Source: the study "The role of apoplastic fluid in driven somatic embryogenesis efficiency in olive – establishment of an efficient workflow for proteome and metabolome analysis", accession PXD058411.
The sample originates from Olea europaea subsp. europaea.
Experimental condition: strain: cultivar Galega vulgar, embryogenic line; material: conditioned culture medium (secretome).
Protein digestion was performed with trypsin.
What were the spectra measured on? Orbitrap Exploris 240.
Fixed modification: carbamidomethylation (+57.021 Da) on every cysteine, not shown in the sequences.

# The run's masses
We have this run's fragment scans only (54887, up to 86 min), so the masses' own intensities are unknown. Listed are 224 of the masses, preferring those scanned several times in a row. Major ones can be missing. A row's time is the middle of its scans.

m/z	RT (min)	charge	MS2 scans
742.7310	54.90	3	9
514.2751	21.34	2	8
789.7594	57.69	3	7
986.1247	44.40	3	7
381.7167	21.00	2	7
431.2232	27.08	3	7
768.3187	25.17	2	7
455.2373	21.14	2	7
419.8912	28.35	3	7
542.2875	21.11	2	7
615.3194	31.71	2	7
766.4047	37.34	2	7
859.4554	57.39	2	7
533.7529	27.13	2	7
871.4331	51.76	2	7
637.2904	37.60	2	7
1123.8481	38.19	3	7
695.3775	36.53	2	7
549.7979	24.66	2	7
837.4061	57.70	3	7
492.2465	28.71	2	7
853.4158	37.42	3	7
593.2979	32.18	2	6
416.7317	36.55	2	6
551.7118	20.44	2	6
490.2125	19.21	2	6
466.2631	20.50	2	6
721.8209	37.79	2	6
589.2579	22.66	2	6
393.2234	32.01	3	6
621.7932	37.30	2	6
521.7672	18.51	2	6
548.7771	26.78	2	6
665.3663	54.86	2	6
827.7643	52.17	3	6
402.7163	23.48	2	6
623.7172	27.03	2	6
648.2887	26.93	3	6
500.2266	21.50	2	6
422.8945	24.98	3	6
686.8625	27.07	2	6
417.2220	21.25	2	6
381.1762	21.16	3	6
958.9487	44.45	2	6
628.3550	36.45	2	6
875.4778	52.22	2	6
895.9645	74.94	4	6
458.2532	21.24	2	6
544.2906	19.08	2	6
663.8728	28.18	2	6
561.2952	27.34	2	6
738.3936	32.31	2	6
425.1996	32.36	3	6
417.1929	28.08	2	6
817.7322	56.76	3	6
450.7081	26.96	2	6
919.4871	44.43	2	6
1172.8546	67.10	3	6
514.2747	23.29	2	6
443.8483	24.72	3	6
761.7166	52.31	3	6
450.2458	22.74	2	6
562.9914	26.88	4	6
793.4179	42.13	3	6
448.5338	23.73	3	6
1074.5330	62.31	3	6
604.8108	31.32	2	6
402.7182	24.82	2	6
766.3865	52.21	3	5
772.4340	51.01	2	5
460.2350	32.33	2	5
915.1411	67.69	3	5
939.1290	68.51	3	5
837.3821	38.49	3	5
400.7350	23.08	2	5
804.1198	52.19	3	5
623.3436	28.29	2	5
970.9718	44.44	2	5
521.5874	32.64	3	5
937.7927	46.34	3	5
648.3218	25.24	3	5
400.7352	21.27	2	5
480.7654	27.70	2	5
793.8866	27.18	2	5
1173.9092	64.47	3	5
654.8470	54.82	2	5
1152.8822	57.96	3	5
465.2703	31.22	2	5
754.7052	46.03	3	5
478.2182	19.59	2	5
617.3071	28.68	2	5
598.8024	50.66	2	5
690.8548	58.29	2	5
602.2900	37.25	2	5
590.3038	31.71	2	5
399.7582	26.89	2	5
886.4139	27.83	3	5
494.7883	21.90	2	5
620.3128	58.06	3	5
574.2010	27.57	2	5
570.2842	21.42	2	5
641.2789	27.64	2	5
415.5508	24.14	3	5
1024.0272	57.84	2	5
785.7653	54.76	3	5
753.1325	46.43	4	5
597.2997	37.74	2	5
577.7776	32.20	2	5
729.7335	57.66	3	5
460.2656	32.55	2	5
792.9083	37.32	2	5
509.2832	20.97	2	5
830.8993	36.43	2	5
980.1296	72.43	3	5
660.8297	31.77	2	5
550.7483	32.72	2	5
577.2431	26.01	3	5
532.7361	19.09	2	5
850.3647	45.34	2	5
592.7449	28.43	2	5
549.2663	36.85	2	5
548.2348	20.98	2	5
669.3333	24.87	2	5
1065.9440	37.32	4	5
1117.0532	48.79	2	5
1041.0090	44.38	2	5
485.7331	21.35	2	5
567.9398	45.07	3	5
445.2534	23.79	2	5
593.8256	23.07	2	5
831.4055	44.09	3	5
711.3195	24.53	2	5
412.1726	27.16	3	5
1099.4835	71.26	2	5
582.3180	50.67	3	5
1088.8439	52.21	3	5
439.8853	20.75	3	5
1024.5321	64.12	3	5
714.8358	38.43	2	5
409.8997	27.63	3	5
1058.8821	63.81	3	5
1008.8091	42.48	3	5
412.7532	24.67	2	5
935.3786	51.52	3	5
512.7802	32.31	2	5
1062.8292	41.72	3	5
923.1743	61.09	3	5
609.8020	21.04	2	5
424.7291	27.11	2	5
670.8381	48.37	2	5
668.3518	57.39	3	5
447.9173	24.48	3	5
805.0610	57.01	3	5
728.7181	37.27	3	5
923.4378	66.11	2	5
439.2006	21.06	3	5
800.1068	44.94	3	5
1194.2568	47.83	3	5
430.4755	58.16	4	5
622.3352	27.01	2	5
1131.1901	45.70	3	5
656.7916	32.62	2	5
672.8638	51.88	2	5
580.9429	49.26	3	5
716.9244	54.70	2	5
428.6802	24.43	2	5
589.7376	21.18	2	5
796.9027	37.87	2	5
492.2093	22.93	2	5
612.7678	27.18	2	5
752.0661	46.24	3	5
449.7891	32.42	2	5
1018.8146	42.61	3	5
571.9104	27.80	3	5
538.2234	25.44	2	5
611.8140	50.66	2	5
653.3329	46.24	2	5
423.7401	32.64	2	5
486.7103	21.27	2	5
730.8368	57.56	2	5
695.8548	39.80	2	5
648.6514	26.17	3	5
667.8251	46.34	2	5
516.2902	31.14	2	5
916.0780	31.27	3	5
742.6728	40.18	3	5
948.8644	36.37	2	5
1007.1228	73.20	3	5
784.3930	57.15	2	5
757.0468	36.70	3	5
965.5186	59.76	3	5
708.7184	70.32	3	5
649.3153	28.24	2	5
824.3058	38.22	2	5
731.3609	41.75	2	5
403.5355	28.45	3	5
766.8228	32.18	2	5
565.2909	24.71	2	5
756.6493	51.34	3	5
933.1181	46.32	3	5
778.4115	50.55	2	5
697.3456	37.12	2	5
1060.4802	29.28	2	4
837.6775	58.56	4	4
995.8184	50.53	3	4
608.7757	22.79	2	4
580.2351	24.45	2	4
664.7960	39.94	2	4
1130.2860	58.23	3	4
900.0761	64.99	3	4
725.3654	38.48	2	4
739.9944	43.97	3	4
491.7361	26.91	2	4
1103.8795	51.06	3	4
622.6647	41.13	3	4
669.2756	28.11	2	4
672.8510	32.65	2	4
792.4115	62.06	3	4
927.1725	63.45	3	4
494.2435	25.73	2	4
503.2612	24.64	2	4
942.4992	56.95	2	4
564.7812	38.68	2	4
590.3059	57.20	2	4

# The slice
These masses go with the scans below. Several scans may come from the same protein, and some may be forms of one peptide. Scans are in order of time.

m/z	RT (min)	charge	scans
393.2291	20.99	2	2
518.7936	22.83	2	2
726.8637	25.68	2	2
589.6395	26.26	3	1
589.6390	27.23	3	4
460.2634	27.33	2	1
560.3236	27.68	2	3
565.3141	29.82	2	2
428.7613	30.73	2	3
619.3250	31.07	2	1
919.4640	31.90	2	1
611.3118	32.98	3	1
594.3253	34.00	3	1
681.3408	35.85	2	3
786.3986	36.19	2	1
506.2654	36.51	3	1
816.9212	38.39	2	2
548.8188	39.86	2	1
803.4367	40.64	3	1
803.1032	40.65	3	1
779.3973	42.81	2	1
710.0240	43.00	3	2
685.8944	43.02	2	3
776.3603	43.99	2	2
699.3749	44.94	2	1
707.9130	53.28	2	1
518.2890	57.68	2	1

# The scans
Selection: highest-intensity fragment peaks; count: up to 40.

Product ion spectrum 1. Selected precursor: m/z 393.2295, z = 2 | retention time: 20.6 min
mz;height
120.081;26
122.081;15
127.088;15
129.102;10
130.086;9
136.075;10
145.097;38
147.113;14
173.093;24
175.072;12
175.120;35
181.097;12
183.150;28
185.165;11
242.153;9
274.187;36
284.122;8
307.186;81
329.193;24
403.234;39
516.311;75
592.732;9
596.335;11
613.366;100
Proposed peptides:
1) ATPLEVR | 80%
2) TAPIEVR | 20%
More than one peptide fits the precursor and some of the fragments.
Identified fragments for the first candidate: 145.10 a2 | 173.09 b2 | 175.12 y1 | 242.15 a3 | 274.19 y2 | 307.19 y5^2 | 403.23 y3 | 516.31 y4 | 596.34 y5-NH3 | 613.37 y5

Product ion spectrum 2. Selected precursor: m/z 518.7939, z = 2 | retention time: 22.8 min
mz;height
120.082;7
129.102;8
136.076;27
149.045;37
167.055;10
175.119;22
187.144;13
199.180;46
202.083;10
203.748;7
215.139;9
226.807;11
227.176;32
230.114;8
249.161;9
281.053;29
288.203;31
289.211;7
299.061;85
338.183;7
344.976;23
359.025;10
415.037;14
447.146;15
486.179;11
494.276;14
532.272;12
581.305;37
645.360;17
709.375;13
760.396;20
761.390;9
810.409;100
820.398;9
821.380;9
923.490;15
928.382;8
Proposed peptides:
1) ILTQSGVYR | 99%
Identified fragments: 136.08 immonium Y | 175.12 y1 | 187.14 int. LT-CO | 199.18 a2 | 215.14 int. LT | 227.18 b2 | 230.11 int. TQ | 338.18 y2 | 494.28 y4 | 581.31 y5 | 709.38 y6 | 810.41 y7 | 923.49 y8

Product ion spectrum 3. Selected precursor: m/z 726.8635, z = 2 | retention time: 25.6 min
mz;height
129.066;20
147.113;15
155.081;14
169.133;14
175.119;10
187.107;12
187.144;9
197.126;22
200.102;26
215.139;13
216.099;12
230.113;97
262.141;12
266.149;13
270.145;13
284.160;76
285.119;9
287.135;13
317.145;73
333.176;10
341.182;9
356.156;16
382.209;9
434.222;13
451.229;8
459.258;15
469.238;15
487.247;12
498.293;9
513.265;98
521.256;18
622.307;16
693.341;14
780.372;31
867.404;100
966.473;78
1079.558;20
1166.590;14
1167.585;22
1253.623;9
Proposed peptides:
1) AGASSLVSSATSTADK | 99%
Identified fragments: 129.07 b2 | 147.11 y1 | 187.11 int. VS | 200.10 b3 | 216.10 int. GAS | 262.14 y2 | 287.14 b4 | 333.18 y3 | 356.16 b5-H2O | 434.22 y4 | 459.26 a6 | 469.24 b6-H2O | 487.25 b6 | 521.26 y5 | 622.31 y6 | 693.34 y7 | 780.37 y8 | 867.40 y9 | 966.47 y10 | 1079.56 y11 | 1166.59 y12 | 1253.62 y13

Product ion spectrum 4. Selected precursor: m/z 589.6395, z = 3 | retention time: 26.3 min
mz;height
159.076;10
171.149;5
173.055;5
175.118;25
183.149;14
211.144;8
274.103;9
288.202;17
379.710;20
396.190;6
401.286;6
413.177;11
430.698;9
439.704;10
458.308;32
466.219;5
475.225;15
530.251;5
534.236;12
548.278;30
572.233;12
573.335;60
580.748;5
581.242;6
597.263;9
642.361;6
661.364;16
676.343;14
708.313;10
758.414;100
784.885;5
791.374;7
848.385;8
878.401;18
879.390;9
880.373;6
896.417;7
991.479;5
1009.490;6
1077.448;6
Proposed peptides:
1) STHSPSPTTIPLSAAGSR | 90%
Identified fragments: 159.08 int. SA | 175.12 y1 | 183.15 int. IP-CO | 211.14 int. IP | 379.71 y8^2 | 413.18 b4 | 439.70 b9-H2O^2 | 548.28 y6 | 597.26 b6 | 661.36 y7 | 758.41 y8 | 878.40 b9-H2O | 896.42 b9 | 991.48 b10-H2O | 1009.49 b10

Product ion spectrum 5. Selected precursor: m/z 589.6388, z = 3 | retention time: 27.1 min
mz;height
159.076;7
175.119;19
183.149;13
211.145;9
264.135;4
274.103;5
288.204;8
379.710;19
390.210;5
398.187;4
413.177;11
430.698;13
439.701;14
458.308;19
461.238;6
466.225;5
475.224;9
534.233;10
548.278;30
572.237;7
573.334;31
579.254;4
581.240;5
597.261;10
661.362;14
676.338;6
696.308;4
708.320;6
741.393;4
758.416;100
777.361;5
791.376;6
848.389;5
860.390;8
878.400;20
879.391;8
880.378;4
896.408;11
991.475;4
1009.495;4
The same precursor as scan 4. Shared peaks include scan 4's b6, b9, b10, y1, y6, y7, y8 and y8^2.
Proposed peptides:
1) STHSPSPTTIPLSAAGSR | 99%
Identified fragments: 159.08 int. SA | 175.12 y1 | 183.15 int. IP-CO | 211.15 int. IP | 379.71 y8^2 | 390.21 y4 | 398.19 b8^2 | 413.18 b4 | 439.70 b9-H2O^2 | 548.28 y6 | 579.25 b6-H2O | 597.26 b6 | 661.36 y7 | 741.39 y8-NH3 | 758.42 y8 | 878.40 b9-H2O | 896.41 b9 | 991.48 b10-H2O | 1009.50 b10

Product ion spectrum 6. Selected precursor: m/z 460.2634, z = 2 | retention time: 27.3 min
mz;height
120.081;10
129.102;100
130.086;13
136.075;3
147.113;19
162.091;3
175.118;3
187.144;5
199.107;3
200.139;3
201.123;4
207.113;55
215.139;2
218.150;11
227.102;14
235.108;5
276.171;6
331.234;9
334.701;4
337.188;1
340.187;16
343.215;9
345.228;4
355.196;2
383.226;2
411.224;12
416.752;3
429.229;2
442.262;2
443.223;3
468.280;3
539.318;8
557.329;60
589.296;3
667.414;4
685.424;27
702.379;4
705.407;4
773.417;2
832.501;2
Proposed peptides:
1) SFKPELAK | 99%
Identified fragments: 120.08 immonium F | 129.10 y1-H2O | 130.09 y1-NH3 | 147.11 y1 | 199.11 int. PE-CO | 200.14 y2-H2O | 201.12 y2-NH3 | 207.11 a2 | 218.15 y2 | 227.10 int. PE | 235.11 b2 | 276.17 int. FK | 331.23 y3 | 334.70 y6-NH3^2 | 337.19 int. KPE-H2O | 340.19 int. PEL | 343.22 y6^2 | 355.20 int. KPE | 411.22 int. PELA | 416.75 y7^2 | 442.26 y4-H2O | 443.22 b4-NH3 | 468.28 int. KPEL | 539.32 y5-H2O | 557.33 y5 | 589.30 b5 | 667.41 y6-H2O | 685.42 y6 | 702.38 b6 | 773.42 b7 | 832.50 y7

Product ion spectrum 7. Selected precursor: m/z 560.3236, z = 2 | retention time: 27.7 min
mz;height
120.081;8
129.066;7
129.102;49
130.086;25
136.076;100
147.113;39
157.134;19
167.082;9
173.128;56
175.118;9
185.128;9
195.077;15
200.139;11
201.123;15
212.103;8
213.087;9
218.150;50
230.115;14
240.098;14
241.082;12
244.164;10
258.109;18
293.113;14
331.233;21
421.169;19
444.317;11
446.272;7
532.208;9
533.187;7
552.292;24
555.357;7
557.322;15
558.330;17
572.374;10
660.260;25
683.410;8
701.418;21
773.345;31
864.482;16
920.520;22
Against scan 6, the neutral mass is about 200.12 Da heavier. The peaks in common include scan 6's y1, y2 and y3.
Proposed peptides:
1) SISFKPELAK | 85%
Identified fragments: 120.08 immonium F | 129.10 y1-H2O | 130.09 y1-NH3 | 147.11 y1 | 173.13 a2 | 200.14 y2-H2O | 201.12 b2 | 218.15 y2 | 331.23 y3
Probable co-eluting peptide: QEYEQLIAK [z=2] - 258.11 b2 | 421.17 b3 | 444.32 y4 | 572.37 y5 | 701.42 y6 | 864.48 y7

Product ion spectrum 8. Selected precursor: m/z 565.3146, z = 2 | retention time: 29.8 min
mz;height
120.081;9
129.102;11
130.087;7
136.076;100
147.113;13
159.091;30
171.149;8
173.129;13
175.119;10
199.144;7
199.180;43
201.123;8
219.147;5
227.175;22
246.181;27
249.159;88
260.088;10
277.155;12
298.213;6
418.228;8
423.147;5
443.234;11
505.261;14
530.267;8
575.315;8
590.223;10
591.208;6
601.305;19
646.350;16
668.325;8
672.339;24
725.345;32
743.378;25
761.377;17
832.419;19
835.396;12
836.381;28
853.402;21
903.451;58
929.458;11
Proposed peptides:
1) LLAADASEIAR | 99%
Identified fragments: 175.12 y1 | 199.18 a2 | 227.18 b2 | 298.21 b3 | 575.32 y5 | 646.35 y6 | 761.38 y7 | 832.42 y8 | 903.45 y9

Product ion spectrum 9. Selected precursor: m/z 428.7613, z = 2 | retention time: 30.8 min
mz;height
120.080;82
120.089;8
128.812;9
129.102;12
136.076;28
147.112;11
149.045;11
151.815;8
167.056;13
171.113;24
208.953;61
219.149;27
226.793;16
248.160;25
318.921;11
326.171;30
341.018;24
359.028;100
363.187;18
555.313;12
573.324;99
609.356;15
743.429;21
Proposed peptides:
1) IGIPIDTK | 95%
Identified fragments: 129.10 y1-H2O | 147.11 y1 | 171.11 b2 | 248.16 y2 | 326.17 int. PID | 363.19 y3 | 555.31 y5-H2O | 573.32 y5 | 609.36 b6 | 743.43 y7

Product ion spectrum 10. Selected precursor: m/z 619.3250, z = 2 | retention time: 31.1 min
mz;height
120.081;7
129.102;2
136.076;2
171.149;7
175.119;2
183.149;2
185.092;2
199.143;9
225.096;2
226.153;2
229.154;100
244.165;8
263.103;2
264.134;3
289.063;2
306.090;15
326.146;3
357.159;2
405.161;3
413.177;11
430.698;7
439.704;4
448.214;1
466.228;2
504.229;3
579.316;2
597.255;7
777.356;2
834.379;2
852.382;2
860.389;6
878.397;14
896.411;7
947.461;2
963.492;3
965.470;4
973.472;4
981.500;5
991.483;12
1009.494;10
Relative to scan 5, the neutral mass is about 529.26 Da lighter. The peaks in common include scan 5's b4, b9 and b10. Shifted by that mass: scan 5's y8 to 229.15 (y2 here).
Proposed peptides:
1) STHSPSPTTIPL | 90%
Identified fragments: 185.09 int. SP | 225.10 int. HS | 229.15 y2 | 326.15 b3 | 413.18 b4 | 439.70 b9-H2O^2 | 777.36 b8-H2O | 878.40 b9-H2O | 896.41 b9 | 981.50 a10 | 991.48 b10-H2O | 1009.49 b10

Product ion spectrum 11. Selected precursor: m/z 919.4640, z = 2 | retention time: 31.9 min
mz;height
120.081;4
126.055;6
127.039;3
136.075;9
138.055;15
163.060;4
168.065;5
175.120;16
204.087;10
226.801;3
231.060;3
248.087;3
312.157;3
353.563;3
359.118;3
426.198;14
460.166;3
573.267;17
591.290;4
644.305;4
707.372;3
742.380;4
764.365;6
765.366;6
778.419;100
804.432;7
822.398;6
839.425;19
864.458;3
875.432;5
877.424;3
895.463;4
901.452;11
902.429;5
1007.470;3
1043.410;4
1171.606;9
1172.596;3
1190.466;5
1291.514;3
Proposed peptides: no reliable match

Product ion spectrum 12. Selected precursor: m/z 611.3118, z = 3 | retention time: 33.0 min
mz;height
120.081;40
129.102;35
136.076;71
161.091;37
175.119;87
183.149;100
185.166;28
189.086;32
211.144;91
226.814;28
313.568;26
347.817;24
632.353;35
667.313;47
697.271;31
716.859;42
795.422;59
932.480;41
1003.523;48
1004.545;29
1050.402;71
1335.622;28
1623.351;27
Proposed peptides:
1) STPLVSNEAHYNVIMR isolated at M+1 | 99%
Identified fragments: 136.08 immonium Y | 161.09 a2 | 175.12 y1 | 183.15 int. PL-CO | 189.09 b2 | 211.14 int. PL | 632.35 y5 | 667.31 y11^2 | 716.86 y12^2 | 795.42 y6 | 932.48 y7 | 1003.52 y8

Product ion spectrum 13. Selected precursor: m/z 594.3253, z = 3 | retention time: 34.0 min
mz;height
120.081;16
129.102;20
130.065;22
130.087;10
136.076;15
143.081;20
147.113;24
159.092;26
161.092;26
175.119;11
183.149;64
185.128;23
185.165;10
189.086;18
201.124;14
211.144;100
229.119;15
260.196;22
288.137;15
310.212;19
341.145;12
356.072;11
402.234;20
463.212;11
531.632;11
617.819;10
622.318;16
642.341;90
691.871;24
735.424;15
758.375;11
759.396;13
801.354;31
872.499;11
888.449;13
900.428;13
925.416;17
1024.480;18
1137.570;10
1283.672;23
Proposed peptides:
1) STPLVPNEAHYNVVLK | 90%
Identified fragments: 129.10 y1-H2O | 130.09 y1-NH3 | 136.08 immonium Y | 147.11 y1 | 161.09 a2 | 189.09 b2 | 260.20 y2 | 310.21 int. PLV | 341.15 int. PNE | 531.63 y14^3 | 642.34 y11^2 | 691.87 y12^2 | 872.50 y7 | 1283.67 y11

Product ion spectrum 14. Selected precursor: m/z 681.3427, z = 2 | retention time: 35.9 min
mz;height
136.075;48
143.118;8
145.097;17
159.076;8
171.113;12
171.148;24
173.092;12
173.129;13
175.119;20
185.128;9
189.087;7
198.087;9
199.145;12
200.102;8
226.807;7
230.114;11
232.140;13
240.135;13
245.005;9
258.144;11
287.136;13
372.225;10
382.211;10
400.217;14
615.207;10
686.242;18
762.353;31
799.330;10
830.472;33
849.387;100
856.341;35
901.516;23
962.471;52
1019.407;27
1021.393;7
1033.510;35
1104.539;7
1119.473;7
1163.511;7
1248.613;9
Proposed peptides:
1) LGSAAISGGYFYR | 99%
Identified fragments: 136.08 immonium Y | 143.12 a2 | 159.08 int. SA | 171.11 b2 | 175.12 y1 | 185.13 int. AI | 230.11 int. SAA | 240.14 b3-H2O | 258.14 b3 | 287.14 int. GSAA | 372.23 a5 | 382.21 b5-H2O | 400.22 b5 | 762.35 y6 | 849.39 y7 | 962.47 y8 | 1033.51 y9 | 1104.54 y10 | 1248.61 y12

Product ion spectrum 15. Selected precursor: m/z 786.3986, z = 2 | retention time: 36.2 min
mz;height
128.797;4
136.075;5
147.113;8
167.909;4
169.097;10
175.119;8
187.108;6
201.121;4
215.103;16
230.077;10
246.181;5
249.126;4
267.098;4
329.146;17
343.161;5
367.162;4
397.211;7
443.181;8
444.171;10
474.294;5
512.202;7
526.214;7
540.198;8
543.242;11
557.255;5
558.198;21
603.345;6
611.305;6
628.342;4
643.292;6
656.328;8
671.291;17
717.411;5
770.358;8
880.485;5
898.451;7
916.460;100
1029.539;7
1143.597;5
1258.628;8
Proposed peptides:
1) VDVDNIPSEEDIVK | 99%
Identified fragments: 147.11 y1 | 187.11 a2 | 215.10 b2 | 230.08 int. DN | 246.18 y2 | 329.15 int. VDN | 343.16 int. DNI | 443.18 int. PSEE | 444.17 int. DVDN | 474.29 y4 | 526.21 b5-NH3 | 543.24 b5 | 656.33 b6 | 671.29 int. PSEEDI | 898.45 y8-H2O | 916.46 y8 | 1029.54 y9 | 1143.60 y10 | 1258.63 y11

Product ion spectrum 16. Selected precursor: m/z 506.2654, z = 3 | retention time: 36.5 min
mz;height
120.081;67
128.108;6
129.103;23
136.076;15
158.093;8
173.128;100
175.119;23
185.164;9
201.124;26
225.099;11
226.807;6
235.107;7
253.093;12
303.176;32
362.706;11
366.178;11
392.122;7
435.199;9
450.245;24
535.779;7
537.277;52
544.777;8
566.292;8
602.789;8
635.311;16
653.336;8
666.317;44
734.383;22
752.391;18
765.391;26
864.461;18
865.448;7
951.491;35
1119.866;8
Proposed peptides:
1) SLIDHSVVESFGAR | 99%
Identified fragments: 120.08 immonium F | 158.09 y1-NH3 | 173.13 a2 | 175.12 y1 | 201.12 b2 | 225.10 int. HS | 235.11 int. SF | 253.09 int. DH | 303.18 y3 | 366.18 int. IDH | 450.25 y4 | 535.78 y10-H2O^2 | 537.28 y5 | 544.78 y10^2 | 566.29 b5 | 635.31 b6-H2O | 653.34 b6 | 666.32 y6 | 734.38 b7-H2O | 752.39 b7 | 765.39 y7 | 864.46 y8 | 951.49 y9

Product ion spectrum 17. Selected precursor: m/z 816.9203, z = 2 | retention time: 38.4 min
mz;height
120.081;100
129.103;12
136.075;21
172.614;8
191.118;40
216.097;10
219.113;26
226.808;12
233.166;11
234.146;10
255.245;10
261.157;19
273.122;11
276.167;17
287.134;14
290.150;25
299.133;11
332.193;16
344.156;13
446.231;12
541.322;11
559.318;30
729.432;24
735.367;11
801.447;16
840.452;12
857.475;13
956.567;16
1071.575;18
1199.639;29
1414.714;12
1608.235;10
Proposed peptides:
1) AFSGAGADVQGILNANK | 99%
Identified fragments: 120.08 immonium F | 129.10 y1-H2O | 191.12 a2 | 216.10 int. SGA | 219.11 b2 | 261.16 y2 | 273.12 int. SGAG | 332.19 y3 | 446.23 y4 | 559.32 y5 | 729.43 y7 | 840.45 y8-NH3 | 857.48 y8 | 956.57 y9 | 1071.58 y10 | 1199.64 y12 | 1414.71 y15

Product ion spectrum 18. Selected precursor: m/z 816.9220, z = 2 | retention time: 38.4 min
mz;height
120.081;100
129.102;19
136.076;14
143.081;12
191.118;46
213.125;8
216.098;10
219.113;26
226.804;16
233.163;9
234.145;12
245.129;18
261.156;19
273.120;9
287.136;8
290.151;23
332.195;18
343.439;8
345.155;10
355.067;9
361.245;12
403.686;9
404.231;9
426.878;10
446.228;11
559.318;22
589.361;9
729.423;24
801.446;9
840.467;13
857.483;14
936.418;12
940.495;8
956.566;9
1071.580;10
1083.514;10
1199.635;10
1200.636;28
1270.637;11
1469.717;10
The same precursor as scan 17 and at about the same time. Recurring here: that scan's y3, y4, y5, y7, y8, y9, y10 and y12.
Proposed peptides:
1) AFSGAGADVQGILNANK | 99%
Identified fragments: 120.08 immonium F | 129.10 y1-H2O | 191.12 a2 | 216.10 int. SGA | 219.11 b2 | 261.16 y2 | 273.12 int. SGAG | 332.20 y3 | 345.16 b4-H2O | 446.23 y4 | 559.32 y5 | 729.42 y7 | 840.47 y8-NH3 | 857.48 y8 | 956.57 y9 | 1071.58 y10 | 1199.64 y12 | 1469.72 b16-NH3

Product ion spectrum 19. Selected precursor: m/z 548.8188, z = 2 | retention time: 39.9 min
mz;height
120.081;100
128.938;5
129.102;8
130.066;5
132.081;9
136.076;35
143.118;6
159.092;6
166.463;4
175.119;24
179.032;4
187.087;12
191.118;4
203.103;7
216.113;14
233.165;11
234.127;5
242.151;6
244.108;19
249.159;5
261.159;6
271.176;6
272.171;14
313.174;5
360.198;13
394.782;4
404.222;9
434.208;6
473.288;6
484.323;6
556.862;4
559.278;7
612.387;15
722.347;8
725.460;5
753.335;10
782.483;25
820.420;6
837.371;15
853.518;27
Proposed peptides:
1) GWAGIQVIPR | 99%
Identified fragments: 159.09 immonium W | 175.12 y1 | 216.11 a2 | 242.15 int. AGI | 244.11 b2 | 272.17 y2 | 484.32 y4 | 612.39 y5 | 725.46 y6 | 782.48 y7 | 853.52 y8

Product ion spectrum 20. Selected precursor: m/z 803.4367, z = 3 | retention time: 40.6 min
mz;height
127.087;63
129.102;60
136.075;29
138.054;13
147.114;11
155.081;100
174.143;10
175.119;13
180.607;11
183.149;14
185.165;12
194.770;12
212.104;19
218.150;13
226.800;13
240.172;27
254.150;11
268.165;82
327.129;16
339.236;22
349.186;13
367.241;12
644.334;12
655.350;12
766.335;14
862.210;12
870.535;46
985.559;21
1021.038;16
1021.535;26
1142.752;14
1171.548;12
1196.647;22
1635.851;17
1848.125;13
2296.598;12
Proposed peptides:
1) GPIVGGYKPIDNPNDPTVIEIAK isolated at M+1 | 90%
Identified fragments: 127.09 a2 | 129.10 y1-H2O | 136.08 immonium Y | 147.11 y1 | 155.08 b2 | 212.10 int. NP | 218.15 y2 | 240.17 a3 | 268.17 b3 | 327.13 int. DNP | 339.24 a4 | 349.19 int. GYK | 367.24 b4 | 644.33 b7 | 870.54 y8 | 985.56 y9 | 1021.04 y19^2 | 1021.54 y19^2+i | 1196.65 y11 | 1635.85 y15

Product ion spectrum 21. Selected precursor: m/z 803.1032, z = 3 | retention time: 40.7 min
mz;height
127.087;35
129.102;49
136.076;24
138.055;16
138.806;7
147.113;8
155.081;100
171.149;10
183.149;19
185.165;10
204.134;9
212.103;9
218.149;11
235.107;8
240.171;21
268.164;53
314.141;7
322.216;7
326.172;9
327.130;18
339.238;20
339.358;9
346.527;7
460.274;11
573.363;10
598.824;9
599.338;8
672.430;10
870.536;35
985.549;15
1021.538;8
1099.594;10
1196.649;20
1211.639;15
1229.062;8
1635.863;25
Proposed peptides:
1) GPIVGGYKPIDNPNDPTVIEIAK | 99%
Identified fragments: 127.09 a2 | 129.10 y1-H2O | 136.08 immonium Y | 147.11 y1 | 155.08 b2 | 212.10 int. NP | 218.15 y2 | 240.17 a3 | 268.16 b3 | 326.17 int. PID | 327.13 int. DNP | 339.24 int. KPI | 460.27 y4 | 573.36 y5 | 598.82 y11^2 | 672.43 y6 | 870.54 y8 | 985.55 y9 | 1099.59 y10 | 1196.65 y11 | 1211.64 b12 | 1635.86 y15

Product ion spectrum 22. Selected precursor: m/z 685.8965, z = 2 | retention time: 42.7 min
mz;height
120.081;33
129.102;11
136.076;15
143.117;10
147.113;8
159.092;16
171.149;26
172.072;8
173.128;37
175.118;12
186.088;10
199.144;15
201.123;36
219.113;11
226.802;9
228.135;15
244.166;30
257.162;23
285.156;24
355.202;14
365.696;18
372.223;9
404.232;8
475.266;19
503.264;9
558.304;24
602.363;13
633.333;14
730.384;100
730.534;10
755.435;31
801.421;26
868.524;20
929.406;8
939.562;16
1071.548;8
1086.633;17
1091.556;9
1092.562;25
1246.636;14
Proposed peptides:
1) GGGIFAIGQVVQPK | 99%
Identified fragments: 120.08 immonium F | 129.10 y1-H2O | 147.11 y1 | 172.07 b3 | 228.14 int. GGI | 244.17 y2 | 257.16 a4 | 285.16 b4 | 355.20 y3-NH3 | 372.22 y3 | 475.27 a6 | 503.26 b6 | 755.44 y7 | 801.42 b9 | 868.52 y8 | 939.56 y9 | 1086.63 y10

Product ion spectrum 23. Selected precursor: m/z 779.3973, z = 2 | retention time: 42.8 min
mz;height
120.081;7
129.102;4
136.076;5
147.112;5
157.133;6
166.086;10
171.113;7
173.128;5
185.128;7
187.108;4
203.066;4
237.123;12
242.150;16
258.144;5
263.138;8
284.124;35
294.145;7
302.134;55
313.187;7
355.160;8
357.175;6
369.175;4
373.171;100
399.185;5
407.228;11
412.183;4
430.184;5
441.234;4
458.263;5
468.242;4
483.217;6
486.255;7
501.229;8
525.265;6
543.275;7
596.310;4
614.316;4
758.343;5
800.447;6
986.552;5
Proposed peptides: no peptide assigned

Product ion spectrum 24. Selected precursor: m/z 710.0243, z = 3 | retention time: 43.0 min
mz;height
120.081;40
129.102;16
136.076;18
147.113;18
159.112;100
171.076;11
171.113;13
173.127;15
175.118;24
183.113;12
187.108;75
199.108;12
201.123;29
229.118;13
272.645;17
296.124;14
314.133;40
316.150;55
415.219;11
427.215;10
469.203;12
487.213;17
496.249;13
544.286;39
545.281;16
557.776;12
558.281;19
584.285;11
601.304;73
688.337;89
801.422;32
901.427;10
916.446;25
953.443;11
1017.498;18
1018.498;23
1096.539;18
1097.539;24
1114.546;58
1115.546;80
Proposed peptides:
1) SVEVGGGSLDLPTDLSGPGSQR | 99%
Identified fragments: 159.11 a2 | 171.11 int. PT-CO | 173.13 int. SL-CO | 175.12 y1 | 183.11 int. SL-H2O | 187.11 b2 | 199.11 int. PT | 201.12 int. SL | 229.12 int. VE | 272.65 y5^2 | 296.12 int. PTD-H2O | 314.13 int. PTD | 316.15 b3 | 415.22 b4 | 427.22 int. DLPT | 544.29 y5 | 557.78 y11^2 | 584.29 y6-NH3 | 601.30 y6 | 688.34 y7 | 801.42 y8 | 901.43 b10 | 916.45 y9 | 1017.50 y10 | 1096.54 y11-H2O | 1097.54 y11-H2O+i | 1114.55 y11 | 1115.55 y11+i

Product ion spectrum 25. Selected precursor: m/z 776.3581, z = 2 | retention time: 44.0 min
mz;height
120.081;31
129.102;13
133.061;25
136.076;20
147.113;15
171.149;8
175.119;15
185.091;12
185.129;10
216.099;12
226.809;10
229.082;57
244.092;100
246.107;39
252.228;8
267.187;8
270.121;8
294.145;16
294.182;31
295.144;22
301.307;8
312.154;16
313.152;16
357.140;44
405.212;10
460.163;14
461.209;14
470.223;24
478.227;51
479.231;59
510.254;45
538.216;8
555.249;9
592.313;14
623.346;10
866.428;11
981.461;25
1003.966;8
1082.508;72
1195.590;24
Proposed peptides:
1) [+42.0106]-ADQLTDDQISEFK | 90%
Identified fragments: 120.08 immonium F | 129.10 y1-H2O | 147.11 y1 | 216.10 int. DQ-CO | 229.08 b2 | 244.09 int. DQ | 294.18 y2 | 357.14 b3 | 405.21 y3-H2O | 470.22 b4 | 510.25 y4 | 623.35 y5 | 866.43 y7 | 981.46 y8 | 1082.51 y9 | 1195.59 y10

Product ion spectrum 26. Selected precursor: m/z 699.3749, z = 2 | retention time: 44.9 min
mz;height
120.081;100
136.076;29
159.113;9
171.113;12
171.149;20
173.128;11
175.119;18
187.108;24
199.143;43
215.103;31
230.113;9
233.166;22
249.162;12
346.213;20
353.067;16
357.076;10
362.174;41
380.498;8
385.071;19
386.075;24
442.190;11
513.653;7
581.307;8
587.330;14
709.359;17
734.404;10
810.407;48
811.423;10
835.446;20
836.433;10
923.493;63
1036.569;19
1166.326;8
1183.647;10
Compared with scan 2, the neutral mass is about 361.16 Da heavier. Shared peaks include scan 2's y1, y5, y6, y7 and y8.
Proposed peptides:
1) DVFILTQSGVYR | 99%
Identified fragments: 120.08 immonium F | 136.08 immonium Y | 175.12 y1 | 187.11 a2 | 215.10 b2 | 230.11 int. TQ | 362.17 b3 | 581.31 y5 | 709.36 y6 | 810.41 y7 | 923.49 y8 | 1036.57 y9 | 1183.65 y10

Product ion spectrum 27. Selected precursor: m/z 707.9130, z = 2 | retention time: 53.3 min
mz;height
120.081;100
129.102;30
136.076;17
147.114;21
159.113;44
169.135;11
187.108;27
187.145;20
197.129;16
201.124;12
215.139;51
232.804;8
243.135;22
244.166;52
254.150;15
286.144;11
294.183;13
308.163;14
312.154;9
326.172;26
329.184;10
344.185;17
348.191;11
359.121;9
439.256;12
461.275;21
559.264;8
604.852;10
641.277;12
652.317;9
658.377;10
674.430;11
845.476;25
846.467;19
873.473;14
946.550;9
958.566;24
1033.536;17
Proposed peptides:
1) EITLLGDIVLSNK | 98%
Identified fragments: 129.10 y1-H2O | 147.11 y1 | 215.14 a2 | 243.14 b2 | 286.14 int. LGD | 326.17 b3-H2O | 344.19 b3 | 348.19 y3 | 439.26 b4-H2O | 461.28 y4 | 845.48 y8 | 958.57 y9

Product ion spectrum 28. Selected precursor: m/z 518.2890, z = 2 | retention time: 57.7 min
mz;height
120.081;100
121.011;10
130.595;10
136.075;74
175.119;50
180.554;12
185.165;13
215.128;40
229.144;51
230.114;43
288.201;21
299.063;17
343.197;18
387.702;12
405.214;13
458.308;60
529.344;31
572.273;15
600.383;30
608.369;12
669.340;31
Proposed peptides: unknown

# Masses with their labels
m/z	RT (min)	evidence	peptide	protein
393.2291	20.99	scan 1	ATPLEVR (uncertain)	HIPL1 -like (A0A8S0TW60), if the peptide is right
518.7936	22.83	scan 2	ILTQSGVYR	HIPL1 -like (A0A8S0TW60)
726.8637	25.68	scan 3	AGASSLVSSATSTADK	Non-specific lipid-transfer protein (A0A8S0R763)
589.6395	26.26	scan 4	STHSPSPTTIPLSAAGSR	Plastocyanin-like domain (A0A8S0SFP5)
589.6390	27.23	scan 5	STHSPSPTTIPLSAAGSR	Plastocyanin-like domain (A0A8S0SFP5)
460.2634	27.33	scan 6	SFKPELAK	Non-specific lipid-transfer protein (A0A8S0R763)
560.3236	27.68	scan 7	SISFKPELAK	Non-specific lipid-transfer protein (A0A8S0R763)
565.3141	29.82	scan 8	LLAADASEIAR	LYK5 (A0A8S0Q9A2)
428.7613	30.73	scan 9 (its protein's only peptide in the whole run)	IGIPIDTK	Non-specific lipid transfer GPI-anchored 2-like (A0A8S0S055) (rests on one peptide)
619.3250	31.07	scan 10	STHSPSPTTIPL	Plastocyanin-like domain (A0A8S0SFP5)
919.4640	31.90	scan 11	unknown	-
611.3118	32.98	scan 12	STPLVSNEAHYNVIMR isolated at M+1	a variant or close relative of Aspartic proteinase-like protein 2 (A0A8S0QS57)
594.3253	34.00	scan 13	STPLVPNEAHYNVVLK	Aspartic proteinase-like protein 2 (A0A8S0QS57)
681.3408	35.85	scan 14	LGSAAISGGYFYR	HIPL1 -like (A0A8S0TW60)
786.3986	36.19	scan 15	VDVDNIPSEEDIVK	HIPL1 -like (A0A8S0TW60)
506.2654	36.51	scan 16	SLIDHSVVESFGAR	Beta-fructofuranosidase, insoluble isoenzyme 1-like (A0A8S0QXA7)
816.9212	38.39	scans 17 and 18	AFSGAGADVQGILNANK	LYK5 (A0A8S0Q9A2)
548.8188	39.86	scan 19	GWAGIQVIPR	Beta-fructofuranosidase, insoluble isoenzyme 1-like (A0A8S0QXA7)
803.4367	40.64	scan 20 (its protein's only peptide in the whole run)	GPIVGGYKPIDNPNDPTVIEIAK isolated at M+1	Cysteine ase inhibitor 1-like (A0A8S0VEF3) (rests on one peptide)
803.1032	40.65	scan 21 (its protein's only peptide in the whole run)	GPIVGGYKPIDNPNDPTVIEIAK	Cysteine ase inhibitor 1-like (A0A8S0VEF3) (rests on one peptide)
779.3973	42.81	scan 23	unknown	-
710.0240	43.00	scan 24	SVEVGGGSLDLPTDLSGPGSQR	Aspartic proteinase-like protein 2 (A0A8S0QS57)
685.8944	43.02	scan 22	GGGIFAIGQVVQPK	Aspartic proteinase-like protein 2 (A0A8S0QS57)
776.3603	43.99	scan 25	[+42.0106]-ADQLTDDQISEFK	non-specific serine/threonine protein kinase (A0A8S0RT92)
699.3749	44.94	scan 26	DVFILTQSGVYR	HIPL1 -like (A0A8S0TW60)
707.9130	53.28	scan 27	EITLLGDIVLSNK	Aspartic proteinase-like protein 2 (A0A8S0QS57)
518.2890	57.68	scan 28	unknown	-

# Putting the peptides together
- Scans 2, 14, 15 and 26: 4 peptides of HIPL1 -like (OLEA9_A059775, A0A8S0TW60). These scans cover residues 410-423, 534-546 and 621-632 of its 685 residues. Scan 1 may belong here too.
- Scans 3, 6 and 7: 3 peptides of Non-specific lipid-transfer protein (OLEA9_A070314, A0A8S0R763). These scans cover residues 57-72 and 85-94 of its 118 residues.
- Scans 4, 5 and 10: 2 peptides of Plastocyanin-like domain (OLEA9_A075850, A0A8S0SFP5). These scans cover residues 81-98 of its 183 residues.
- Scans 8, 17 and 18: 2 peptides of LYK5 (OLEA9_A084278, A0A8S0Q9A2). These scans cover residues 76-86 and 204-220 of its 662 residues.
- Scans 12, 13, 22, 24 and 27: 5 peptides of Aspartic proteinase-like protein 2 (OLEA9_A082196, A0A8S0QS57) or of its close relatives.
- Scans 16 and 19: 2 peptides of Beta-fructofuranosidase, insoluble isoenzyme 1-like (OLEA9_A077201, A0A8S0QXA7). These scans cover residues 381-390 and 552-565 of its 614 residues.